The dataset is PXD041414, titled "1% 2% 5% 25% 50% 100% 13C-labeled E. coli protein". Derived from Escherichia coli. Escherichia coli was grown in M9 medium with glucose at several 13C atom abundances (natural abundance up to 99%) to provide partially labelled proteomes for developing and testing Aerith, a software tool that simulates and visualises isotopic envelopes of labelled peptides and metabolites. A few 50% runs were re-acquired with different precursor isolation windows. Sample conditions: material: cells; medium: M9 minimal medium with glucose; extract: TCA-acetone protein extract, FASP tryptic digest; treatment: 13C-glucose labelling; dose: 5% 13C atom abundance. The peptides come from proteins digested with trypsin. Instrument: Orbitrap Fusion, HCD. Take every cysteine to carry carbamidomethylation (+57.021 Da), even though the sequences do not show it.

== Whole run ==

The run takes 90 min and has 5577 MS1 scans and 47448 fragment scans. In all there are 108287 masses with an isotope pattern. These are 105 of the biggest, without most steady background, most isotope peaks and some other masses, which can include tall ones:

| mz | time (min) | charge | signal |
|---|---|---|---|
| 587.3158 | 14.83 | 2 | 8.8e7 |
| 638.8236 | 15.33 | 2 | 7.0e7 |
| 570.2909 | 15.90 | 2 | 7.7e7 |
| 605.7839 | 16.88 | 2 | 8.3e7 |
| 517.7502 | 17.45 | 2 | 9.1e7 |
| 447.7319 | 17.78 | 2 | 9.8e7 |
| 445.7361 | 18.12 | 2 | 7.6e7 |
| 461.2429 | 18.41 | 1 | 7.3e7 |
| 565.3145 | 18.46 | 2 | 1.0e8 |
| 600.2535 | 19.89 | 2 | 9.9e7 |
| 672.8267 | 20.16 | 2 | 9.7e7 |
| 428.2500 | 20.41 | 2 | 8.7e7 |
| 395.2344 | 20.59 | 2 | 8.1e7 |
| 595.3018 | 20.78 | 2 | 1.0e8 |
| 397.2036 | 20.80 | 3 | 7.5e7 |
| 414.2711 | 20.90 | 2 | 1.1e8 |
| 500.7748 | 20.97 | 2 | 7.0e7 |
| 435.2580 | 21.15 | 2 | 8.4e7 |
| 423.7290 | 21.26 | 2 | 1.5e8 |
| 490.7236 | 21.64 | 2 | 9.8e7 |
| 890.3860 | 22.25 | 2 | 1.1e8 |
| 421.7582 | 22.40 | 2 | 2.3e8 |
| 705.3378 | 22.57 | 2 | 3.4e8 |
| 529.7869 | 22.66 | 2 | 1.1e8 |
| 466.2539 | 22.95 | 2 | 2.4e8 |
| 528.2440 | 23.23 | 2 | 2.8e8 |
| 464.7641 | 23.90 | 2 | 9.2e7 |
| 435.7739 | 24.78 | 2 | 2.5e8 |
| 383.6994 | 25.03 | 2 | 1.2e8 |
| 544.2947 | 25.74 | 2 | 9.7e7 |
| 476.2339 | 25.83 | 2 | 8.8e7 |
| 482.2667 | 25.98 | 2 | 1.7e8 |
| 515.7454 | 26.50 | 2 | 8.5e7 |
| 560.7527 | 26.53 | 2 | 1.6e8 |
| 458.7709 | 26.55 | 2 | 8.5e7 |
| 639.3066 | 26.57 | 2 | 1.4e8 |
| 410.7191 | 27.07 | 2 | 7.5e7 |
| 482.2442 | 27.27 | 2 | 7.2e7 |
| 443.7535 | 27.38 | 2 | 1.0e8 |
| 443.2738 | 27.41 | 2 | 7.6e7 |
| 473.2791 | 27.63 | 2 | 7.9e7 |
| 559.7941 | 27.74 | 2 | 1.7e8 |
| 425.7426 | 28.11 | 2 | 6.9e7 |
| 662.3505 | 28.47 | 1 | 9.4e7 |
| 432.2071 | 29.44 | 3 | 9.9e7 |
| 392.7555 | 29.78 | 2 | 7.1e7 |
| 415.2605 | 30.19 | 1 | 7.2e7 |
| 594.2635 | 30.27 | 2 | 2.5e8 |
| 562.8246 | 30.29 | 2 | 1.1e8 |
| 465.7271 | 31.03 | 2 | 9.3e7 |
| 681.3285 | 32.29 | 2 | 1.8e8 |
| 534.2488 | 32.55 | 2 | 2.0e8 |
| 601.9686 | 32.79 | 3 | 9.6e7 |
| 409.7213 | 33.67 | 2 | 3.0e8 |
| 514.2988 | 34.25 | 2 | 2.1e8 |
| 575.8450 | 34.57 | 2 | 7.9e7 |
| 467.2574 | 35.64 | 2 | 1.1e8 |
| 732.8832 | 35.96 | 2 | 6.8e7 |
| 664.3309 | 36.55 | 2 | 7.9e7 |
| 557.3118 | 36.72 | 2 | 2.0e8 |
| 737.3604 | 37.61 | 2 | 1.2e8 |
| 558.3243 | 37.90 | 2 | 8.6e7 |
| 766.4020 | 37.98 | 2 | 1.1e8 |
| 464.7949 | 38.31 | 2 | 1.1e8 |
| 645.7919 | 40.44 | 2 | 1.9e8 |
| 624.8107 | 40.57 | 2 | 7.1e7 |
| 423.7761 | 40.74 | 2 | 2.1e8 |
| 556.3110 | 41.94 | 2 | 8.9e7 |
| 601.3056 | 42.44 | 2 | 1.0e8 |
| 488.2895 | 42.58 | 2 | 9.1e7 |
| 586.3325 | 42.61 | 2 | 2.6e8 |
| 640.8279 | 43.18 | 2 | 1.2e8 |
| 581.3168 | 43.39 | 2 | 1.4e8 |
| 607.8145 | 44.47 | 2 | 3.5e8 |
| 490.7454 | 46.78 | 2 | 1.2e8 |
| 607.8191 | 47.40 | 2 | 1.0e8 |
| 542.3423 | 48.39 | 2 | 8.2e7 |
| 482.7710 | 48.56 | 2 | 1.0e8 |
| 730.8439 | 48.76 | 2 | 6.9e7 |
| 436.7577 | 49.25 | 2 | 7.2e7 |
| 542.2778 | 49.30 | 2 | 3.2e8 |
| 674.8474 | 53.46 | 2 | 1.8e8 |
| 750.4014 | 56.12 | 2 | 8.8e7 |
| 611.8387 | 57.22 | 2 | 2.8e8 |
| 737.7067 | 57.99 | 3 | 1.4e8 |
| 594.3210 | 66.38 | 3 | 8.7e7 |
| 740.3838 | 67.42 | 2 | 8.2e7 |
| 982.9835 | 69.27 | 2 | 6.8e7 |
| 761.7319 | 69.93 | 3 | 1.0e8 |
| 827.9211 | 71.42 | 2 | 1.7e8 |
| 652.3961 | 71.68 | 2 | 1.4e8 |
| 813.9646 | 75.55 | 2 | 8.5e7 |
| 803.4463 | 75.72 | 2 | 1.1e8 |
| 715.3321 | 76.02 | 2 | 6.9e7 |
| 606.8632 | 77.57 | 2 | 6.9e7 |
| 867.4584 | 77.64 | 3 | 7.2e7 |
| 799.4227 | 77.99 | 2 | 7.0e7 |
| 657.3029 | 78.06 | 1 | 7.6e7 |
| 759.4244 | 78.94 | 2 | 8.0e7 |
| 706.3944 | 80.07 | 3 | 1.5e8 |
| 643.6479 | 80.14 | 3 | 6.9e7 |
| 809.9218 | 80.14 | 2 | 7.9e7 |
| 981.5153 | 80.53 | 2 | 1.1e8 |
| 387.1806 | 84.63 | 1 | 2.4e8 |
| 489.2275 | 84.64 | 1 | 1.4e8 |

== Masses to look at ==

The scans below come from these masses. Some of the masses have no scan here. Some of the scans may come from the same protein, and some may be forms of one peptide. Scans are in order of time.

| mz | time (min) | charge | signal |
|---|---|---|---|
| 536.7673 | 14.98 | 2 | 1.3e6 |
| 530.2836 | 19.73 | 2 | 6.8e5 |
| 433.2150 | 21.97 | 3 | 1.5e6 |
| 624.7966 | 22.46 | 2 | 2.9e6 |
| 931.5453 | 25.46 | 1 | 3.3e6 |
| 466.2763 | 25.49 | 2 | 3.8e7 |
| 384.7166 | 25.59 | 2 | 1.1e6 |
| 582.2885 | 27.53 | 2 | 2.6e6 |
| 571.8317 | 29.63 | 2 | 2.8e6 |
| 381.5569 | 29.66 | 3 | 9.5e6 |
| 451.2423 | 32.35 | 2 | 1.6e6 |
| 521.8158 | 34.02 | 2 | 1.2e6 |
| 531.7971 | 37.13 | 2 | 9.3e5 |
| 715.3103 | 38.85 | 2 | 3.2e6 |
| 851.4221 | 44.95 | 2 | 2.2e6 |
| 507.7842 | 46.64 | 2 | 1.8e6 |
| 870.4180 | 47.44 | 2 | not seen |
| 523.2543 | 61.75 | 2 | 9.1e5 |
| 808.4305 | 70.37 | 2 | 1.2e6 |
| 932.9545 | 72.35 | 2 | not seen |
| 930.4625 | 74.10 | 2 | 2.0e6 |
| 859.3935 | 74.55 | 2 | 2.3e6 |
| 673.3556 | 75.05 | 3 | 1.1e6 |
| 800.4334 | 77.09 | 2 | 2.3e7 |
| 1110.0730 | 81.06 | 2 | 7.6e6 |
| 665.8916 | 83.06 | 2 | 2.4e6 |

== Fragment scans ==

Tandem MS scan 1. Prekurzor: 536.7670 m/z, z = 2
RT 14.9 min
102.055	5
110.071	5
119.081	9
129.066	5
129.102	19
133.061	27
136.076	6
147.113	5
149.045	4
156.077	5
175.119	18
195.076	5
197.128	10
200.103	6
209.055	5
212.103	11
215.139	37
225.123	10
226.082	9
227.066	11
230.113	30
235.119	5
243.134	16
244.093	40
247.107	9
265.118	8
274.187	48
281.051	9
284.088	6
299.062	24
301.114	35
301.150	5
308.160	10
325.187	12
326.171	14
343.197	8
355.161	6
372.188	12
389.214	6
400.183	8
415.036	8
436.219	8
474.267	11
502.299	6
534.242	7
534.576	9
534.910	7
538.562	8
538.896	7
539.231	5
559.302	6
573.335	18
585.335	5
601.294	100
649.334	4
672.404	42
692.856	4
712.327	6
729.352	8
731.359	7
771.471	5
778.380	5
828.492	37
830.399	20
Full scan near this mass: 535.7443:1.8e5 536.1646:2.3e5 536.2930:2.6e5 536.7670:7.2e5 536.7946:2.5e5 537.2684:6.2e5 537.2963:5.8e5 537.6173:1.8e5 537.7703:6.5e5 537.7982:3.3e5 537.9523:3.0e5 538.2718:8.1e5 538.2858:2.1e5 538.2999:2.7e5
Fragment assignments: 175.119 is y1; 274.187 is y2; 389.214 is y3; 601.294 is y5; 301.150 is y5(2+); 729.352 is y6; 830.399 is y7; 243.134 is b2; 372.188 is y3-NH3; 712.327 is y6-NH3; 225.123 is b2-H2O; 326.171 is b3-H2O; 102.055 is a1; 215.139 is a2; 325.187 is int. LTQ-H2O; 343.197 is int. LTQ
Suggested sequence: ELTQPDDVR - 0.99
From: ATP-dependent 6-phosphofructokinase isozyme 2 (pfkB, P06999)
Probable second peptide in the scan: DQGVVVNNVK (2+), giving 147.113 is y1; 244.093 is b2; 301.114 is b3; 400.183 is b4; 474.267 is y4; 573.335 is y5; 672.404 is y6; 771.471 is y7; 828.492 is y8

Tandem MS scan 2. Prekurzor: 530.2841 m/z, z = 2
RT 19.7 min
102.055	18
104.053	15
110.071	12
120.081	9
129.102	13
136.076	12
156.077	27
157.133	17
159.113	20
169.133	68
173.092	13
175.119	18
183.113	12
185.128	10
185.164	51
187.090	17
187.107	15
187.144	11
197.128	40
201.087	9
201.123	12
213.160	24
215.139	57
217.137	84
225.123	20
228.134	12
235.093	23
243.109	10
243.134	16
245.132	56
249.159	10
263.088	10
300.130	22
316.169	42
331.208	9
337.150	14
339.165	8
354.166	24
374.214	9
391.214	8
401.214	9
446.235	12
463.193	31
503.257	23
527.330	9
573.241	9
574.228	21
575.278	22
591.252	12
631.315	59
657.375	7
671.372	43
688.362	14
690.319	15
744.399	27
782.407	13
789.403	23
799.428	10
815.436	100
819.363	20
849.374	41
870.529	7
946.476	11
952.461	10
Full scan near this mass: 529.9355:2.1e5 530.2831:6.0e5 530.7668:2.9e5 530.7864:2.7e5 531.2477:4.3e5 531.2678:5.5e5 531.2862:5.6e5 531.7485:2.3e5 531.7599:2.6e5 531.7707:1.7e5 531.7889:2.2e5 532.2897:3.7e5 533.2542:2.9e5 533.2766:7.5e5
Fragment assignments: 175.119 is y1; 374.214 is y3; 503.257 is y4; 631.315 is y5; 744.399 is y6; 815.436 is y7; 946.476 is y8; 245.132 is b2; 316.169 is b3; 217.137 is a2; 102.055 is E immonium; 104.053 is M immonium
Suggested sequence: LMAIQEQAR - 0.99
From: Exu regulon transcriptional regulator (exuR, P0ACL3)

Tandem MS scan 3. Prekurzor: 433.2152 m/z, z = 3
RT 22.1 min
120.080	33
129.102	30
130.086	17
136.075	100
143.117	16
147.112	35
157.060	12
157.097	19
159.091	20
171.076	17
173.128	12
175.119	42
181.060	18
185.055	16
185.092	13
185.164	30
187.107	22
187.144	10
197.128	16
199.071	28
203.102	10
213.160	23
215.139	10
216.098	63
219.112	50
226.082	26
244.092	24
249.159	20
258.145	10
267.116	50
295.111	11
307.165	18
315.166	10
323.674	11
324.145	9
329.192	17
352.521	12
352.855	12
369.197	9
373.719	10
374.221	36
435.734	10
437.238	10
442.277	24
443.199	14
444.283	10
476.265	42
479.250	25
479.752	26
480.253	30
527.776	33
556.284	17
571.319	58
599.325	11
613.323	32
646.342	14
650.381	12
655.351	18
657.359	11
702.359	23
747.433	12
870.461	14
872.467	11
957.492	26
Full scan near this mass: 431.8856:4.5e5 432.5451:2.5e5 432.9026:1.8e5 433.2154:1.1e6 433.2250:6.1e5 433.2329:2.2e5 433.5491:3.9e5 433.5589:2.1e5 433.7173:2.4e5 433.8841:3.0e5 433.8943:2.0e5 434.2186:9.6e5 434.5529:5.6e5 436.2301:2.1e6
Fragment assignments: 175.119 is y1; 476.265 is y4; 613.323 is y5; 307.165 is y5(2+); 870.461 is y8; 435.734 is y8(2+); 957.492 is y9; 479.250 is y9(2+); 527.776 is y10(2+); 244.092 is b2; 226.082 is b2-H2O; 216.098 is a2; 258.145 is int. GSL; 479.752 is y9(2+)+i; 480.253 is y9(2+)+2i
Suggested sequence: NEPSGSLHGLMR - 0.99
From: Threonine--tRNA ligase (thrS, Q8XE27)

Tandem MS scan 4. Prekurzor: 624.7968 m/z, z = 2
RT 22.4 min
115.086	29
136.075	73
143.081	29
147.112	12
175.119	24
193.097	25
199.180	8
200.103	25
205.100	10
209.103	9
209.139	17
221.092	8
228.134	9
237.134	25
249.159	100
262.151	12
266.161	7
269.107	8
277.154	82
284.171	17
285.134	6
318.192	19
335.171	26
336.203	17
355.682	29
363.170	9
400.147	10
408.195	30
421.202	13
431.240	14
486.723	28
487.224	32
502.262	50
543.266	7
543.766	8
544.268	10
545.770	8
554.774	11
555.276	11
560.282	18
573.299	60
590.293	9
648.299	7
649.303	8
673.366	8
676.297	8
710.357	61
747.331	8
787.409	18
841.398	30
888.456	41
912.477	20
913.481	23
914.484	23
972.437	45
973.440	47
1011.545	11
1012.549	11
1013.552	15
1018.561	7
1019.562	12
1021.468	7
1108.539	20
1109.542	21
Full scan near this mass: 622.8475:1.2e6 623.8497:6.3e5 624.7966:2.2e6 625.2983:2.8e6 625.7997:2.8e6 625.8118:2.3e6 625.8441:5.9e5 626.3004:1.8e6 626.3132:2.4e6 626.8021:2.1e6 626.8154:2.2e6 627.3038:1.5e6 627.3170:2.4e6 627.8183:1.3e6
Fragment assignments: 175.119 is y1; 502.262 is y4; 573.299 is y5; 710.357 is y6; 355.682 is y6(2+); 841.398 is y7; 421.202 is y7(2+); 972.437 is y8; 486.723 is y8(2+); 543.266 is y9(2+); 277.154 is b2; 408.195 is b3; 676.297 is b5; 747.331 is b6; 249.159 is a2; 648.299 is a5; 209.103 is int. HA; 269.107 is int. MH; 400.147 is int. MMH; 136.075 is Y immonium; 487.224 is y8(2+)+i; 543.766 is y9(2+)+i; 544.268 is y9(2+)+2i; 973.440 is y8+i
Suggested sequence: YIMMHAPTER - 0.99
From: ATP phosphoribosyltransferase (hisG, P60757)

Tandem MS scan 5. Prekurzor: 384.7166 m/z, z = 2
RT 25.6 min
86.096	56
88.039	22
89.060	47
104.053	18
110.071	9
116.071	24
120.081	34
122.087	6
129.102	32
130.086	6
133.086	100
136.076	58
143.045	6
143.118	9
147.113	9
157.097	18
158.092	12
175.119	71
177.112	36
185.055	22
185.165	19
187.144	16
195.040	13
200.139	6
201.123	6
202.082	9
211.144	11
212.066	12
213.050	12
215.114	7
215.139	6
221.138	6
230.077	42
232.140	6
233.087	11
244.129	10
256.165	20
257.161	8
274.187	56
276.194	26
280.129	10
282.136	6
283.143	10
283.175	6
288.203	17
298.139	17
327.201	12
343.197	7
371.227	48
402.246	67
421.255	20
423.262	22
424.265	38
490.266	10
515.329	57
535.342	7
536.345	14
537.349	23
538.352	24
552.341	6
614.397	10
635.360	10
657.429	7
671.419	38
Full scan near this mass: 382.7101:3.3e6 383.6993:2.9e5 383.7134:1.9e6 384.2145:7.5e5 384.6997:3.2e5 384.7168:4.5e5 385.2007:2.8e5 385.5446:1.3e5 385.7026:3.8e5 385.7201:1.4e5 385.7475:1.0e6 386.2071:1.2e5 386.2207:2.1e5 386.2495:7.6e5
Fragment assignments: no ion series assigned
Suggested sequence: unassigned

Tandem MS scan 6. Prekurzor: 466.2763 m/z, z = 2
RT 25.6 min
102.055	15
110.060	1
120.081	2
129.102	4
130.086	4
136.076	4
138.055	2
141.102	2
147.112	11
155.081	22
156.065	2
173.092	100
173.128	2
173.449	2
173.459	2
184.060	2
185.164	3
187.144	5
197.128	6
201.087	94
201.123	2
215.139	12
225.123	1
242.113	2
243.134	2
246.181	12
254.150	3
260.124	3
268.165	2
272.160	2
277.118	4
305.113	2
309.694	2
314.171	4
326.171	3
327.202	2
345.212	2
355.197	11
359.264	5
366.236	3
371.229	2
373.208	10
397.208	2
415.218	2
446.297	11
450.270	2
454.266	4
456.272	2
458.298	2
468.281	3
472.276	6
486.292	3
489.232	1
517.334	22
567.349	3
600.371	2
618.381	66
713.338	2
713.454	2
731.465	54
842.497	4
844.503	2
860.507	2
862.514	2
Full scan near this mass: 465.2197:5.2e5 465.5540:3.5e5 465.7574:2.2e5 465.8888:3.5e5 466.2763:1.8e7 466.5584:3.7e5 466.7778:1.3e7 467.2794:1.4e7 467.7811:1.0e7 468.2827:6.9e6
Fragment assignments: 147.112 is y1; 246.181 is y2; 359.264 is y3; 446.297 is y4; 517.334 is y5; 618.381 is y6; 309.694 is y6(2+); 731.465 is y7; 366.236 is y7(2+); 860.507 is y8; 201.087 is b2; 314.171 is b3; 415.218 is b4; 129.102 is y1-H2O; 130.086 is y1-NH3; 215.139 is y4-NH3(2+); 600.371 is y6-H2O; 713.454 is y7-H2O; 842.497 is y8-H2O; 397.208 is b4-H2O; 173.092 is a2; 173.128 is int. SL-CO; 201.123 is int. SL; 225.123 is int. EI-H2O; 242.113 is int. TAS-H2O; 243.134 is int. EI; 254.150 is int. ASL-H2O; 260.124 is int. TAS; 272.160 is int. ASL; 371.229 is int. ASLV; 373.208 is int. ITAS; 102.055 is E immonium
Suggested sequence: AEITASLVK - 0.99
From: Elongation factor Ts (tsf, P0A6P3)

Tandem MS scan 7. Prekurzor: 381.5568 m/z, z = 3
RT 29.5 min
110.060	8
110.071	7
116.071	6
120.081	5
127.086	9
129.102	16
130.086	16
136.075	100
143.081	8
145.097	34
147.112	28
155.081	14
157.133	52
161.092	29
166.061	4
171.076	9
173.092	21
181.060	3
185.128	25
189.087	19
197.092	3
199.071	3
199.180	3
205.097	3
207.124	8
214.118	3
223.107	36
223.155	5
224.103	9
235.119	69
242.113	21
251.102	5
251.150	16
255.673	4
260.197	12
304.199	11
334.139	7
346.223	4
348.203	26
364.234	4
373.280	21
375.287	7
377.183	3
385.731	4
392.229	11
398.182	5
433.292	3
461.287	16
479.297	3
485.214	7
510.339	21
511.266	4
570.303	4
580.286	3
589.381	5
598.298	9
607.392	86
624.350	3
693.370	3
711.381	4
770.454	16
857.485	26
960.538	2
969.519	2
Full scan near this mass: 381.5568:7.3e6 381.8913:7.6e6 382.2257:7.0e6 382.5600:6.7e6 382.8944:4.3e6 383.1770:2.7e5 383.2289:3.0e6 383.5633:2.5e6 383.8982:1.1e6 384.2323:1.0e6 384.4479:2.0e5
Fragment assignments: 147.112 is y1; 260.197 is y2; 373.280 is y3; 510.339 is y4; 255.673 is y4(2+); 607.392 is y5; 304.199 is y5(2+); 770.454 is y6; 385.731 is y6(2+); 857.485 is y7; 185.128 is b2; 129.102 is y1-H2O; 130.086 is y1-NH3; 157.133 is a2; 145.097 is int. AT-CO; 155.081 is int. AT-H2O; 161.092 is int. TS-CO; 171.076 is int. TS-H2O; 173.092 is int. AT; 189.087 is int. TS; 207.124 is int. PH-CO; 223.107 is int. SY-CO; 223.155 is int. HL-CO; 235.119 is int. PH; 251.102 is int. SY; 251.150 is int. HL; 348.203 is int. PHL; 364.234 is int. HLL; 398.182 is int. YPH; 461.287 is int. PHLL; 485.214 is int. SYPH; 511.266 is int. YPHL; 110.071 is H immonium; 136.075 is Y immonium
Suggested sequence: IATSYPHLLK - 0.99
From: ATP phosphoribosyltransferase (hisG, P60757)

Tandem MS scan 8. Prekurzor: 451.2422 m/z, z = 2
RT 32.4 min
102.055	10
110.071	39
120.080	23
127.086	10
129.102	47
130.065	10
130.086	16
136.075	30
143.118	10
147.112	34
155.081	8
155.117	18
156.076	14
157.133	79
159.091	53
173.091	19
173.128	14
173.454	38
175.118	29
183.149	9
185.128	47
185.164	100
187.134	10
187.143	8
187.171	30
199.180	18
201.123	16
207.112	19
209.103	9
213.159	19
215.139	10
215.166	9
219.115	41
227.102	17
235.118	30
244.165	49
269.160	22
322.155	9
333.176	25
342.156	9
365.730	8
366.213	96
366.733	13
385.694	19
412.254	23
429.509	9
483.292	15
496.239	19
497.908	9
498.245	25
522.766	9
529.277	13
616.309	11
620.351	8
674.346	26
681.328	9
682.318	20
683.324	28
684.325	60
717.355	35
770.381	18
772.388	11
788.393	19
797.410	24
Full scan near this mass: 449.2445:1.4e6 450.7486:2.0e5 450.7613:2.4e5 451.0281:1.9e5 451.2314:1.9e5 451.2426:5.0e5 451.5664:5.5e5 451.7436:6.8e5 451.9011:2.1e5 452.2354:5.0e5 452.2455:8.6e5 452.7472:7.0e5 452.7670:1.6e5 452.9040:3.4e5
Against scan 7, the neutral mass is about 241.18 Da lighter. The peaks in common include scan 7's b2. Shifted by that mass: that scan's y4 to 269.160 (y2 here), y5 to 366.213 (y3 here), y6 to 529.277 (y4 here), y7 to 616.309 (y5 here).
Fragment assignments: 269.160 is y2; 366.213 is y3; 529.277 is y4; 616.309 is y5; 717.355 is y6; 788.393 is y7; 185.128 is b2; 770.381 is b7; 385.694 is b7(2+); 157.133 is a2; 110.071 is H immonium; 136.075 is Y immonium
Suggested sequence: IATSYPHL - 0.99
From: ATP phosphoribosyltransferase (hisG, P60757)

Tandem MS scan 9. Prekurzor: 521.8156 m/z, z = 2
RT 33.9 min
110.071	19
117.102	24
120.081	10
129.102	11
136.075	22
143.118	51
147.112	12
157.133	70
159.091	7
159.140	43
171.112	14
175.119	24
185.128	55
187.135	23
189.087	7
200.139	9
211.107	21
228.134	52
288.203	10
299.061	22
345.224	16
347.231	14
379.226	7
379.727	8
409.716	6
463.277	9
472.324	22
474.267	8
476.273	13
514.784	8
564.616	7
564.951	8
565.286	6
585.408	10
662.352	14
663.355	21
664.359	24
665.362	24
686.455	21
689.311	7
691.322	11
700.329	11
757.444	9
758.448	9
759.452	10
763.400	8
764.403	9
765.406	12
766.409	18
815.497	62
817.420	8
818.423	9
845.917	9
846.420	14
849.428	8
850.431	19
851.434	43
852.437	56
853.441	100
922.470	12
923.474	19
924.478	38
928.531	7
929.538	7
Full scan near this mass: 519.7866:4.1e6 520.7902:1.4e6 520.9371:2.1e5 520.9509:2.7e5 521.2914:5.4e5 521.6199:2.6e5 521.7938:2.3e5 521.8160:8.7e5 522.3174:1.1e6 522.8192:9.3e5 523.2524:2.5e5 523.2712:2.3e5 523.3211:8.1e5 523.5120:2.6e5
Fragment assignments: 175.119 is y1; 288.203 is y2; 472.324 is y4; 585.408 is y5; 686.455 is y6; 815.497 is y7; 228.134 is b2; 463.277 is y8-H2O(2+); 211.107 is b2-NH3; 200.139 is a2
Suggested sequence: VQETIAIIR - 0.99
From: Valine--pyruvate aminotransferase (avtA, P09053)

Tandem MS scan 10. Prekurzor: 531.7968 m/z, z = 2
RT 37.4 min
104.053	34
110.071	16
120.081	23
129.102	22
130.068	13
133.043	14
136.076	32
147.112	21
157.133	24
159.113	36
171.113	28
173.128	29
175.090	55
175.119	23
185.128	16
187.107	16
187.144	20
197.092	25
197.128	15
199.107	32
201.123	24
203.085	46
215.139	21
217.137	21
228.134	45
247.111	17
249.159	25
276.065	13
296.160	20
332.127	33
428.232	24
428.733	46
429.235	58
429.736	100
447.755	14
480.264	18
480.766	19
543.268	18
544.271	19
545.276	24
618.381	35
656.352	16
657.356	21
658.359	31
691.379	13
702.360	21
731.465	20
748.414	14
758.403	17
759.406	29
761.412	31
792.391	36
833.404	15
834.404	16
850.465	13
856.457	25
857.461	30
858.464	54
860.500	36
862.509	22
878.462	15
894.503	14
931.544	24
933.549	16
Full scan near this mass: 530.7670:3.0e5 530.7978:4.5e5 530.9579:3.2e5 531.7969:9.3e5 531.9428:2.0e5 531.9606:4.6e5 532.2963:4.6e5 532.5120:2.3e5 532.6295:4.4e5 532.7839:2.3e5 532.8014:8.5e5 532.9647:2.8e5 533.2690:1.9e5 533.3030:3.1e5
Against scan 6, this peptide measures about 131.04 Da heavier. The peaks in common include scan 6's y1, y6, y7 and y8. Shifted by that mass: scan 6's b2 to 332.127 (b3 here).
Fragment assignments: 147.112 is y1; 618.381 is y6; 731.465 is y7; 860.500 is y8; 931.544 is y9; 203.085 is b2; 332.127 is b3; 129.102 is y1-H2O; 175.090 is a2; 104.053 is M immonium
Suggested sequence: MAEITASLVK - 0.99
From: Elongation factor Ts (tsf, P0A6P3)

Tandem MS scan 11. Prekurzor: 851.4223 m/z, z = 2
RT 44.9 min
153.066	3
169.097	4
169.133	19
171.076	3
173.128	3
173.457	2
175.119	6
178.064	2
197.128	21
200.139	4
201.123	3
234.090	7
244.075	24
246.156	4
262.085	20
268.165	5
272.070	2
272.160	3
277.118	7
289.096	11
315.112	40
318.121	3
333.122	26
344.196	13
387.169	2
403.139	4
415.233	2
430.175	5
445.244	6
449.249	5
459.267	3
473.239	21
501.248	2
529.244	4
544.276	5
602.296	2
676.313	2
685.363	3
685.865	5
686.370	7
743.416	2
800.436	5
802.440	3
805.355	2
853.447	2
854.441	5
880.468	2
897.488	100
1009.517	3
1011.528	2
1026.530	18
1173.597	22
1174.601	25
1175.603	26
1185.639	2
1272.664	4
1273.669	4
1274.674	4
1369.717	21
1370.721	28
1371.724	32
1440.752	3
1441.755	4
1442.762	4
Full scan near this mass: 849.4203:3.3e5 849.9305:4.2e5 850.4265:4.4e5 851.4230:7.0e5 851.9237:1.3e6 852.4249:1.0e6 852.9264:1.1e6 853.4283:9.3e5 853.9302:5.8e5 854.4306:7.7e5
Fragment assignments: 175.119 is y1; 246.156 is y2; 459.267 is y4; 743.416 is y8; 800.436 is y9; 897.488 is y10; 449.249 is y10(2+); 1026.530 is y11; 1173.597 is y12; 1272.664 is y13; 1369.717 is y14; 685.363 is y14(2+); 1440.752 is y15; 262.085 is b2; 333.122 is b3; 430.175 is b4; 529.244 is b5; 676.313 is b6; 805.355 is b7; 880.468 is y10-NH3; 244.075 is b2-H2O; 315.112 is b3-H2O; 234.090 is a2; 501.248 is a5; 169.097 is int. AP; 169.133 is int. PV-CO; 197.128 is int. PV; 268.165 is int. APV; 277.118 is int. FE; 344.196 is int. PVF; 415.233 is int. APVF; 473.239 is int. PVFE; 685.865 is y14(2+)+i; 686.370 is y14(2+)+2i; 1174.601 is y12+i; 1175.603 is y12+2i; 1273.669 is y13+i; 1274.674 is y13+2i; 1370.721 is y14+i; 1371.724 is y14+2i; 1441.755 is y15+i; 1442.762 is y15+2i
Suggested sequence: CTAPVFEPGGGGINVAR - 0.99
From: ATP-dependent 6-phosphofructokinase isozyme 2 (pfkB, P06999)

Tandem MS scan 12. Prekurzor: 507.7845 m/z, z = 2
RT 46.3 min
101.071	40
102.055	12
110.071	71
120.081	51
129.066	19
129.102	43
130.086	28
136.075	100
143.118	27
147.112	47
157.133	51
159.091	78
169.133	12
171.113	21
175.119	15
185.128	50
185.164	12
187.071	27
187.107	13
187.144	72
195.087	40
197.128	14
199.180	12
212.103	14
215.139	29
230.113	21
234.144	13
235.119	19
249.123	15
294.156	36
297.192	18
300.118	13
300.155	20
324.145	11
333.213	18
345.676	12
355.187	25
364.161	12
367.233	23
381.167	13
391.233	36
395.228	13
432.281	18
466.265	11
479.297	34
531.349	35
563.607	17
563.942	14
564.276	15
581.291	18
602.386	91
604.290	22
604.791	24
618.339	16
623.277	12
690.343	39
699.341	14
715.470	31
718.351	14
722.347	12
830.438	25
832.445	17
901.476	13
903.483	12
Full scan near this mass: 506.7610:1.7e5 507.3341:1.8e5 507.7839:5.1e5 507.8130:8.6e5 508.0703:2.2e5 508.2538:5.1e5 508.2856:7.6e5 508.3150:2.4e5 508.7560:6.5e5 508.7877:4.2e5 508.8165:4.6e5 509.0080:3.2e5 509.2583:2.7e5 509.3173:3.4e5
Fragment assignments: 479.297 is y4; 830.438 is y7; 901.476 is y8; 185.128 is b2; 157.133 is a2; 110.071 is H immonium; 136.075 is Y immonium
Suggested sequence: IATSYPHLL - 0.50
From: ATP phosphoribosyltransferase (hisG, P60757), if the peptide is right

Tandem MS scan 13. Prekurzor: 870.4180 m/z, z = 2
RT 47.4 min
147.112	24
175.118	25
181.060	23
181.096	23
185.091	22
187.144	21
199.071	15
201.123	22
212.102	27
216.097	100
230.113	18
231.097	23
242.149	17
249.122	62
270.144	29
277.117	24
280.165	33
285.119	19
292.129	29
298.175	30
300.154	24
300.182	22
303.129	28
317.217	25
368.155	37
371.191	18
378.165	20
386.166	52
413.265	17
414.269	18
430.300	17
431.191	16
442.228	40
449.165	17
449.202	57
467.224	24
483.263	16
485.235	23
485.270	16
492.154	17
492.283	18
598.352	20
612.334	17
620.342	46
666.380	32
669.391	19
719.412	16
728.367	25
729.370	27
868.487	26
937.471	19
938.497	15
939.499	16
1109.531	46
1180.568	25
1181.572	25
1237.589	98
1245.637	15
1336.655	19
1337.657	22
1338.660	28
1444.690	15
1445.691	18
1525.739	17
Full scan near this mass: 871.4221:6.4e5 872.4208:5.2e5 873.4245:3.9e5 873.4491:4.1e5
Fragment assignments: 147.112 is y1; 492.283 is y4; 620.342 is y6; 719.412 is y7; 1109.531 is y11; 1180.568 is y12; 1237.589 is y13; 1336.655 is y14; 216.097 is b2; 303.129 is b3; 199.071 is b2-NH3; 285.119 is b3-H2O; 386.166 is b4-H2O; 485.235 is b5-H2O; 1181.572 is y12+i; 1337.657 is y14+i; 1338.660 is y14+2i
Suggested sequence: SQSTVGAGDSMVGAMTLK - 0.99
From: ATP-dependent 6-phosphofructokinase isozyme 2 (pfkB, P06999)

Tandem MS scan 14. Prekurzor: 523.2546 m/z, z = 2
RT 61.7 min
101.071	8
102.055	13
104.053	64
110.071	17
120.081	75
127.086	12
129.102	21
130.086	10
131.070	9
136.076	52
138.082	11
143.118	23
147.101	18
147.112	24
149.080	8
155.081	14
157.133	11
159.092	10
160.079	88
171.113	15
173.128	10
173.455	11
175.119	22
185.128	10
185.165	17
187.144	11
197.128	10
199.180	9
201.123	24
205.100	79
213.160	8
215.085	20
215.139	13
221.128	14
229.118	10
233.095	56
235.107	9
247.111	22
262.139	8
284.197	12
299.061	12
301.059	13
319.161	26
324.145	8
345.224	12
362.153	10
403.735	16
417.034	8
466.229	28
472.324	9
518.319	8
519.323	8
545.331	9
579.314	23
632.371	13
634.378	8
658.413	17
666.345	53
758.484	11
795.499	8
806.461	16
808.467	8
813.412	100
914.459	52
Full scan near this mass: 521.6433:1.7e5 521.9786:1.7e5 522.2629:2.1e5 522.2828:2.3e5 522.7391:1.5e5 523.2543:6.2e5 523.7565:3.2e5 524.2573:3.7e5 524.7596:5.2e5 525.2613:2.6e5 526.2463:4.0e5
Fragment assignments: 147.112 is y1; 262.139 is y2; 319.161 is y3; 466.229 is y4; 579.314 is y5; 666.345 is y6; 813.412 is y7; 914.459 is y8; 233.095 is b2; 129.102 is y1-H2O; 130.086 is y1-NH3; 215.085 is b2-H2O; 362.153 is b3-H2O; 205.100 is a2; 173.128 is int. SL-CO; 201.123 is int. SL; 235.107 is int. FS; 104.053 is M immonium; 120.081 is F immonium
Suggested sequence: MTFSLFGDK - 0.99
From: Valine--pyruvate aminotransferase (avtA, P09053)

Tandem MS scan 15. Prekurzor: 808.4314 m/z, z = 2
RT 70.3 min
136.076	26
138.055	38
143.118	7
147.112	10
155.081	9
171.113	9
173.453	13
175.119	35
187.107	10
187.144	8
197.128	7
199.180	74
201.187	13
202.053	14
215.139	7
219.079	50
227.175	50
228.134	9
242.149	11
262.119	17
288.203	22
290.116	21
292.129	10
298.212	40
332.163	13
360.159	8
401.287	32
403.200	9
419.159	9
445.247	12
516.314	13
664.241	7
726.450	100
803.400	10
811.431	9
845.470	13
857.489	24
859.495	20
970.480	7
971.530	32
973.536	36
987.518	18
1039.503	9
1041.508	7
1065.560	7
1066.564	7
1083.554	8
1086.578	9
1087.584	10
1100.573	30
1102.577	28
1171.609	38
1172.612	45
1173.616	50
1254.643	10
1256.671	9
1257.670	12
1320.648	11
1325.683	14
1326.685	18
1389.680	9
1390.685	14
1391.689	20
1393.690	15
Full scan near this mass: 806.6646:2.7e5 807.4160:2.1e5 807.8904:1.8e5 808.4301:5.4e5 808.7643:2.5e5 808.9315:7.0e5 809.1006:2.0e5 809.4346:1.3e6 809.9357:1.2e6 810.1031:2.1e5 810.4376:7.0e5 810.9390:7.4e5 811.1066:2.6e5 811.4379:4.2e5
Fragment assignments: 175.119 is y1; 288.203 is y2; 401.287 is y3; 516.314 is y4; 726.450 is y6; 857.489 is y7; 971.530 is y8; 1100.573 is y9; 1171.609 is y10; 1389.680 is y12; 227.175 is b2; 298.212 is b3; 445.247 is b4; 1083.554 is y9-NH3; 1254.643 is y11-CH4SO; 1325.683 is y12-CH4SO; 199.180 is a2; 219.079 is int. AM[+15.9949]; 290.116 is int. AM[+15.9949]A; 332.163 is int. IAM[+15.9949]; 403.200 is int. IAM[+15.9949]A; 419.159 is int. AM[+15.9949]AE; 1172.612 is y10+i; 1173.616 is y10+2i; 1326.685 is y12-CH4SO+i; 1390.685 is y12+i; 1391.689 is y12+2i
Suggested sequence: LIAM[+15.9949]AENMPIDILR - 0.99
From: ATP phosphoribosyltransferase (hisG, P60757)

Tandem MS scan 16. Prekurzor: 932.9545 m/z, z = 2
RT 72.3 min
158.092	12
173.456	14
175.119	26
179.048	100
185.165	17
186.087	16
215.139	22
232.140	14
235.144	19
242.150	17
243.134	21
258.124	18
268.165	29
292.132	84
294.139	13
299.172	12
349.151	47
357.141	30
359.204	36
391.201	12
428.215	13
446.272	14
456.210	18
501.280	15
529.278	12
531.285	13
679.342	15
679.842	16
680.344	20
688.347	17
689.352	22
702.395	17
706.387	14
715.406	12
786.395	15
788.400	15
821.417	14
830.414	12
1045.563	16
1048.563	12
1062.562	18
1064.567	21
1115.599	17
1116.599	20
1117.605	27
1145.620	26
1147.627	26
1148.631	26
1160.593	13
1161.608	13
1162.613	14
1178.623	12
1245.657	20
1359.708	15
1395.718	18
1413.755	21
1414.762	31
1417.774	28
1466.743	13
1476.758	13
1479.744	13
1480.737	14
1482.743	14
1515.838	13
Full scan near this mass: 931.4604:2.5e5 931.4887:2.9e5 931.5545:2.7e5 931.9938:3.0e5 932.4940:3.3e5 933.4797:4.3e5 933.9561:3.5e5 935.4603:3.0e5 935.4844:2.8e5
Fragment assignments: 175.119 is y1; 359.204 is y3; 706.387 is y6; 821.417 is y7; 1062.562 is y9; 258.124 is b2; 158.092 is y1-NH3; 1245.657 is y11-NH3
Suggested sequence: AWQCGTVQLDFSLPSR - 0.95
From: Threonine--tRNA ligase (thrS, Q8XE27)

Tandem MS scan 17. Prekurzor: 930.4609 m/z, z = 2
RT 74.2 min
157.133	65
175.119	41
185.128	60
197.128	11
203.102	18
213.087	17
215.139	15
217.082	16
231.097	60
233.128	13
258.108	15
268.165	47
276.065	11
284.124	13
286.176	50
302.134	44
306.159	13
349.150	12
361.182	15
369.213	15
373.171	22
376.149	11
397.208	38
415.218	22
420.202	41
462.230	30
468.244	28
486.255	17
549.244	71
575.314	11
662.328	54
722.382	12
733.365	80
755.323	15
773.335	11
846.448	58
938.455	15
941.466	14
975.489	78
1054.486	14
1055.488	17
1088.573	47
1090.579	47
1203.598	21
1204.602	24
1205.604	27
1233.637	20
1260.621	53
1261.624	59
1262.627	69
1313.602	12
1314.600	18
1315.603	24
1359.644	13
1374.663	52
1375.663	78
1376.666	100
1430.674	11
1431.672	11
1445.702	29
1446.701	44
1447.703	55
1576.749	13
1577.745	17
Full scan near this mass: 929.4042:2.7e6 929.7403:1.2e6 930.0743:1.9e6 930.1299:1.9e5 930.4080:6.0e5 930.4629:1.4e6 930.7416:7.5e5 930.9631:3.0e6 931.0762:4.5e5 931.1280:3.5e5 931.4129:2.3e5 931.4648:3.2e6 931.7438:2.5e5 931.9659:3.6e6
Fragment assignments: 175.119 is y1; 306.159 is y2; 420.202 is y3; 549.244 is y4; 662.328 is y5; 733.365 is y6; 846.448 is y7; 975.489 is y8; 1088.573 is y9; 1203.598 is y10; 1260.621 is y11; 1374.663 is y12; 1445.702 is y13; 185.128 is b2; 286.176 is b3; 415.218 is b4; 486.255 is b5; 268.165 is b3-H2O; 397.208 is b4-H2O; 468.244 is b5-H2O; 755.323 is b8-NH3; 157.133 is a2; 197.128 is int. LT-H2O; 203.102 is int. TE-CO; 213.087 is int. TE-H2O; 215.139 is int. LT; 231.097 is int. TE; 284.124 is int. TEA-H2O; 302.134 is int. TEA; 1204.602 is y10+i; 1205.604 is y10+2i; 1261.624 is y11+i; 1262.627 is y11+2i; 1375.663 is y12+i; 1376.666 is y12+2i; 1446.701 is y13+i; 1447.703 is y13+2i
Suggested sequence: ALTEANGDIELAIENMR - 0.99
From: Elongation factor Ts (tsf, P0A6P3)

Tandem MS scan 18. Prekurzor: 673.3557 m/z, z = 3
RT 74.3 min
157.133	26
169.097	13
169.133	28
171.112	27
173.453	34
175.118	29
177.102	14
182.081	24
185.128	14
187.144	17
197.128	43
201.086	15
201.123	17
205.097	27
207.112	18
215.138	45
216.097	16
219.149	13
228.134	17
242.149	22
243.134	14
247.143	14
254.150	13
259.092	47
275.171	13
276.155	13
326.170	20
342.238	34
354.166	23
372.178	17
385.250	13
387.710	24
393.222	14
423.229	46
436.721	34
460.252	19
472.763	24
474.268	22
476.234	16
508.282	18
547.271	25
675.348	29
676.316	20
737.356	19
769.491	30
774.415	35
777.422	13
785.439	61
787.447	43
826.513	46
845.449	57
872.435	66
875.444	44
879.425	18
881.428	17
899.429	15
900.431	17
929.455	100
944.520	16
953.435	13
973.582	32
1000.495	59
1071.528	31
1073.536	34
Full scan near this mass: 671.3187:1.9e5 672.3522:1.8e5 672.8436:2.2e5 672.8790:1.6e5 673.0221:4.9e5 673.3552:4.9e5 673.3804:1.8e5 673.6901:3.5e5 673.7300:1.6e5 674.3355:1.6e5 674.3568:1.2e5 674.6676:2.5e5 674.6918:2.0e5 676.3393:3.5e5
Fragment assignments: no ion series assigned
Suggested sequence: unknown
Several fragments fit a peptide of similar m/z: FGVSAAAAVAVAAGPVEAAEEK (3+), giving 205.097 is b2; 276.155 is y2; 476.234 is y4; 547.271 is y5; 675.348 is b8; 676.316 is y6; 774.415 is b9; 845.449 is b10; 872.435 is y8; 929.455 is y9; 944.520 is b11; 1000.495 is y10; 1071.528 is y11

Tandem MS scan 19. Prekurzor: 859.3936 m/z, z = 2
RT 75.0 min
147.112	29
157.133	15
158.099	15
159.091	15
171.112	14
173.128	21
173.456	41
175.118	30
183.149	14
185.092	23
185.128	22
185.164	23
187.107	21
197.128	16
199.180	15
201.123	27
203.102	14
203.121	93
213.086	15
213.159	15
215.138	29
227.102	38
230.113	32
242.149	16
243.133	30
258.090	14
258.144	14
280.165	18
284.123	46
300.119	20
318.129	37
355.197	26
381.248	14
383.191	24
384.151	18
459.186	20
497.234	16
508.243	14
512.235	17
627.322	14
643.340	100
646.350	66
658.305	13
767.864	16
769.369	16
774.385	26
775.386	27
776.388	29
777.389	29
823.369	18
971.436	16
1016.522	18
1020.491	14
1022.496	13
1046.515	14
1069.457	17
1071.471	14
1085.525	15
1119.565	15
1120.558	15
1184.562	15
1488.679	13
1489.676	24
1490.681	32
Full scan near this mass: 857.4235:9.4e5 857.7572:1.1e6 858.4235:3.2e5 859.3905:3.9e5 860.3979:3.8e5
Fragment assignments: 147.112 is y1; 508.243 is y4; 823.369 is y6; 1184.562 is y9; 258.144 is y2-H2O; 203.121 is a2; 159.091 is W immonium
Suggested sequence: MVSSETLFWETMEK - 0.45
From: ATP phosphoribosyltransferase (hisG, P60757), if the peptide is right

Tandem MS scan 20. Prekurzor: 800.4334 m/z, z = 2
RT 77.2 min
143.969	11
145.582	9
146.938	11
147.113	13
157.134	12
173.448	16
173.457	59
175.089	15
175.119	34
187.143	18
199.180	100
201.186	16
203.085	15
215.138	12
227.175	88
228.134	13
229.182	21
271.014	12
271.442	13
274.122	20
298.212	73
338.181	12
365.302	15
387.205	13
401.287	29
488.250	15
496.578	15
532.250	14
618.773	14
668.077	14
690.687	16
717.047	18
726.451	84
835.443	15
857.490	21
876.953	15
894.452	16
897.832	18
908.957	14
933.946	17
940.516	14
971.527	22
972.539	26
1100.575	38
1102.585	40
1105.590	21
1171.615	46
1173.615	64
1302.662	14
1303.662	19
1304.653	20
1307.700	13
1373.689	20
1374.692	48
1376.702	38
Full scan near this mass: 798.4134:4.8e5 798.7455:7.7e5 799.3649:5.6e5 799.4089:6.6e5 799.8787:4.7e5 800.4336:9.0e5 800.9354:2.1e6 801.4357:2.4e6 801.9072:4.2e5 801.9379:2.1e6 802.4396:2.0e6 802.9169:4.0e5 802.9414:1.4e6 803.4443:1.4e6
Relative to scan 15, the neutral mass is about 16.00 Da lighter. Recurring here: scan 15's b3, y1, y3, y6, y7, y8, y9 and y10. Shifted by that mass: scan 15's y12 to 1373.689.
Fragment assignments: 175.119 is y1; 401.287 is y3; 726.451 is y6; 857.490 is y7; 971.527 is y8; 1100.575 is y9; 1171.615 is y10; 1302.662 is y11; 1373.689 is y12; 227.175 is b2; 298.212 is b3; 199.180 is a2; 175.089 is int. AM-CO; 203.085 is int. AM; 274.122 is int. AMA; 387.205 is int. IAMA; 972.539 is y8+i; 1303.662 is y11+i
Suggested sequence: LIAMAENMPIDILR - 0.99
From: ATP phosphoribosyltransferase (hisG, P60757)

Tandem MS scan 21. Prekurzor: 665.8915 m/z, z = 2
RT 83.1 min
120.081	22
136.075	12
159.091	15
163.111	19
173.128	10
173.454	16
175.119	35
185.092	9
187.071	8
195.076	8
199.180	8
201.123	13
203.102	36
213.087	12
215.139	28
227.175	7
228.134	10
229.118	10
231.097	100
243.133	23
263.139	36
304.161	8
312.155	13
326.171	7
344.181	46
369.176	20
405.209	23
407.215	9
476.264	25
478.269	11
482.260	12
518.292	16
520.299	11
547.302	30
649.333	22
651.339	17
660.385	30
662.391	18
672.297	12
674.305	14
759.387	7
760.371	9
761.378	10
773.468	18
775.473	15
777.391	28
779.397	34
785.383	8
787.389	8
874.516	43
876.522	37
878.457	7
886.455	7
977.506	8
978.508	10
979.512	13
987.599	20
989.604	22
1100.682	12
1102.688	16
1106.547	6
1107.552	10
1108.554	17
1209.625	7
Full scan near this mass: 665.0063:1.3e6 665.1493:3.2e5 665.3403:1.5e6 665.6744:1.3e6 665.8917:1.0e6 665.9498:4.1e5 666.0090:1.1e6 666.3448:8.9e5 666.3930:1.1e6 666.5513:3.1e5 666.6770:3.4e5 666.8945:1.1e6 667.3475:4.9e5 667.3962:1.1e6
Fragment assignments: 175.119 is y1; 476.264 is y4; 547.302 is y5; 660.385 is y6; 773.468 is y7; 874.516 is y8; 987.599 is y9; 1100.682 is y10; 231.097 is b2; 344.181 is b3; 213.087 is b2-H2O; 326.171 is b3-H2O; 203.102 is a2
Suggested sequence: TELLTLLAGMLR - 0.99
From: Valine--pyruvate aminotransferase (avtA, P09053)

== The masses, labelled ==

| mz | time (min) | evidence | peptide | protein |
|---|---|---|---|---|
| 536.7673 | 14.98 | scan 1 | ELTQPDDVR | pfkB |
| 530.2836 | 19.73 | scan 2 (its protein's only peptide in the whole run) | LMAIQEQAR | exuR (rests on one peptide) |
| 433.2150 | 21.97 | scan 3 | NEPSGSLHGLMR | thrS |
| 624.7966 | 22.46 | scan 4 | YIMMHAPTER | hisG |
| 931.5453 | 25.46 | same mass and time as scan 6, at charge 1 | AEITASLVK | tsf |
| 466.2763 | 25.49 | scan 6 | AEITASLVK | tsf |
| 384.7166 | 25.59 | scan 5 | not assigned | - |
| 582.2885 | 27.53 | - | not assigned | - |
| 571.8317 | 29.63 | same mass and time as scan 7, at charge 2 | IATSYPHLLK | hisG |
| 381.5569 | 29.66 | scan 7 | IATSYPHLLK | hisG |
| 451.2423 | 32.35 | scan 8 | IATSYPHL | hisG |
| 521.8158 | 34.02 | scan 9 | VQETIAIIR | avtA |
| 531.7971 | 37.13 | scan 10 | MAEITASLVK | tsf |
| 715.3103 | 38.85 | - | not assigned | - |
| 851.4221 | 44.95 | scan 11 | CTAPVFEPGGGGINVAR | pfkB |
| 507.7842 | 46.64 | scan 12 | IATSYPHLL (only a guess) | hisG, if the peptide is right |
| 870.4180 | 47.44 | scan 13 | SQSTVGAGDSMVGAMTLK | pfkB |
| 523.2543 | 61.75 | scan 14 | MTFSLFGDK | avtA |
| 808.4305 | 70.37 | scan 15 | LIAM[+15.9949]AENMPIDILR | hisG |
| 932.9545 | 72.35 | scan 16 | AWQCGTVQLDFSLPSR | thrS |
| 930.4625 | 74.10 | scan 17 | ALTEANGDIELAIENMR | tsf |
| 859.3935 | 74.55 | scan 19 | MVSSETLFWETMEK (only a guess) | hisG, if the peptide is right |
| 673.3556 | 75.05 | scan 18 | not assigned | - |
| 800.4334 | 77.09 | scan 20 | LIAMAENMPIDILR | hisG |
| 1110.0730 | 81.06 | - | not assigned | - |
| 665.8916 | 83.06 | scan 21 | TELLTLLAGMLR | avtA |

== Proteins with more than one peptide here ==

- Scans 1, 11 and 13: 3 peptides of ATP-dependent 6-phosphofructokinase isozyme 2 (pfkB, P06999). These scans cover residues 30-46, 198-206 and 248-265 of its 309 residues.
- Scans 3 and 16: 2 peptides of Threonine--tRNA ligase (thrS, Q8XE27). These scans cover residues 364-375 and 477-492 of its 642 residues.
- Scans 4, 7, 8, 15 and 20: 4 peptides of ATP phosphoribosyltransferase (hisG, P60757). These scans cover residues 39-52, 127-136 and 228-237 of its 299 residues. Scans 12 and 19 may belong here too.
- Scans 6, 10 and 17: 3 peptides of Elongation factor Ts (tsf, P0A6P3). These scans cover residues 1-10 and 26-42 of its 283 residues.
- Scans 9, 14 and 21: 3 peptides of Valine--pyruvate aminotransferase (avtA, P09053). These scans cover residues 1-9, 77-88 and 314-322 of its 417 residues.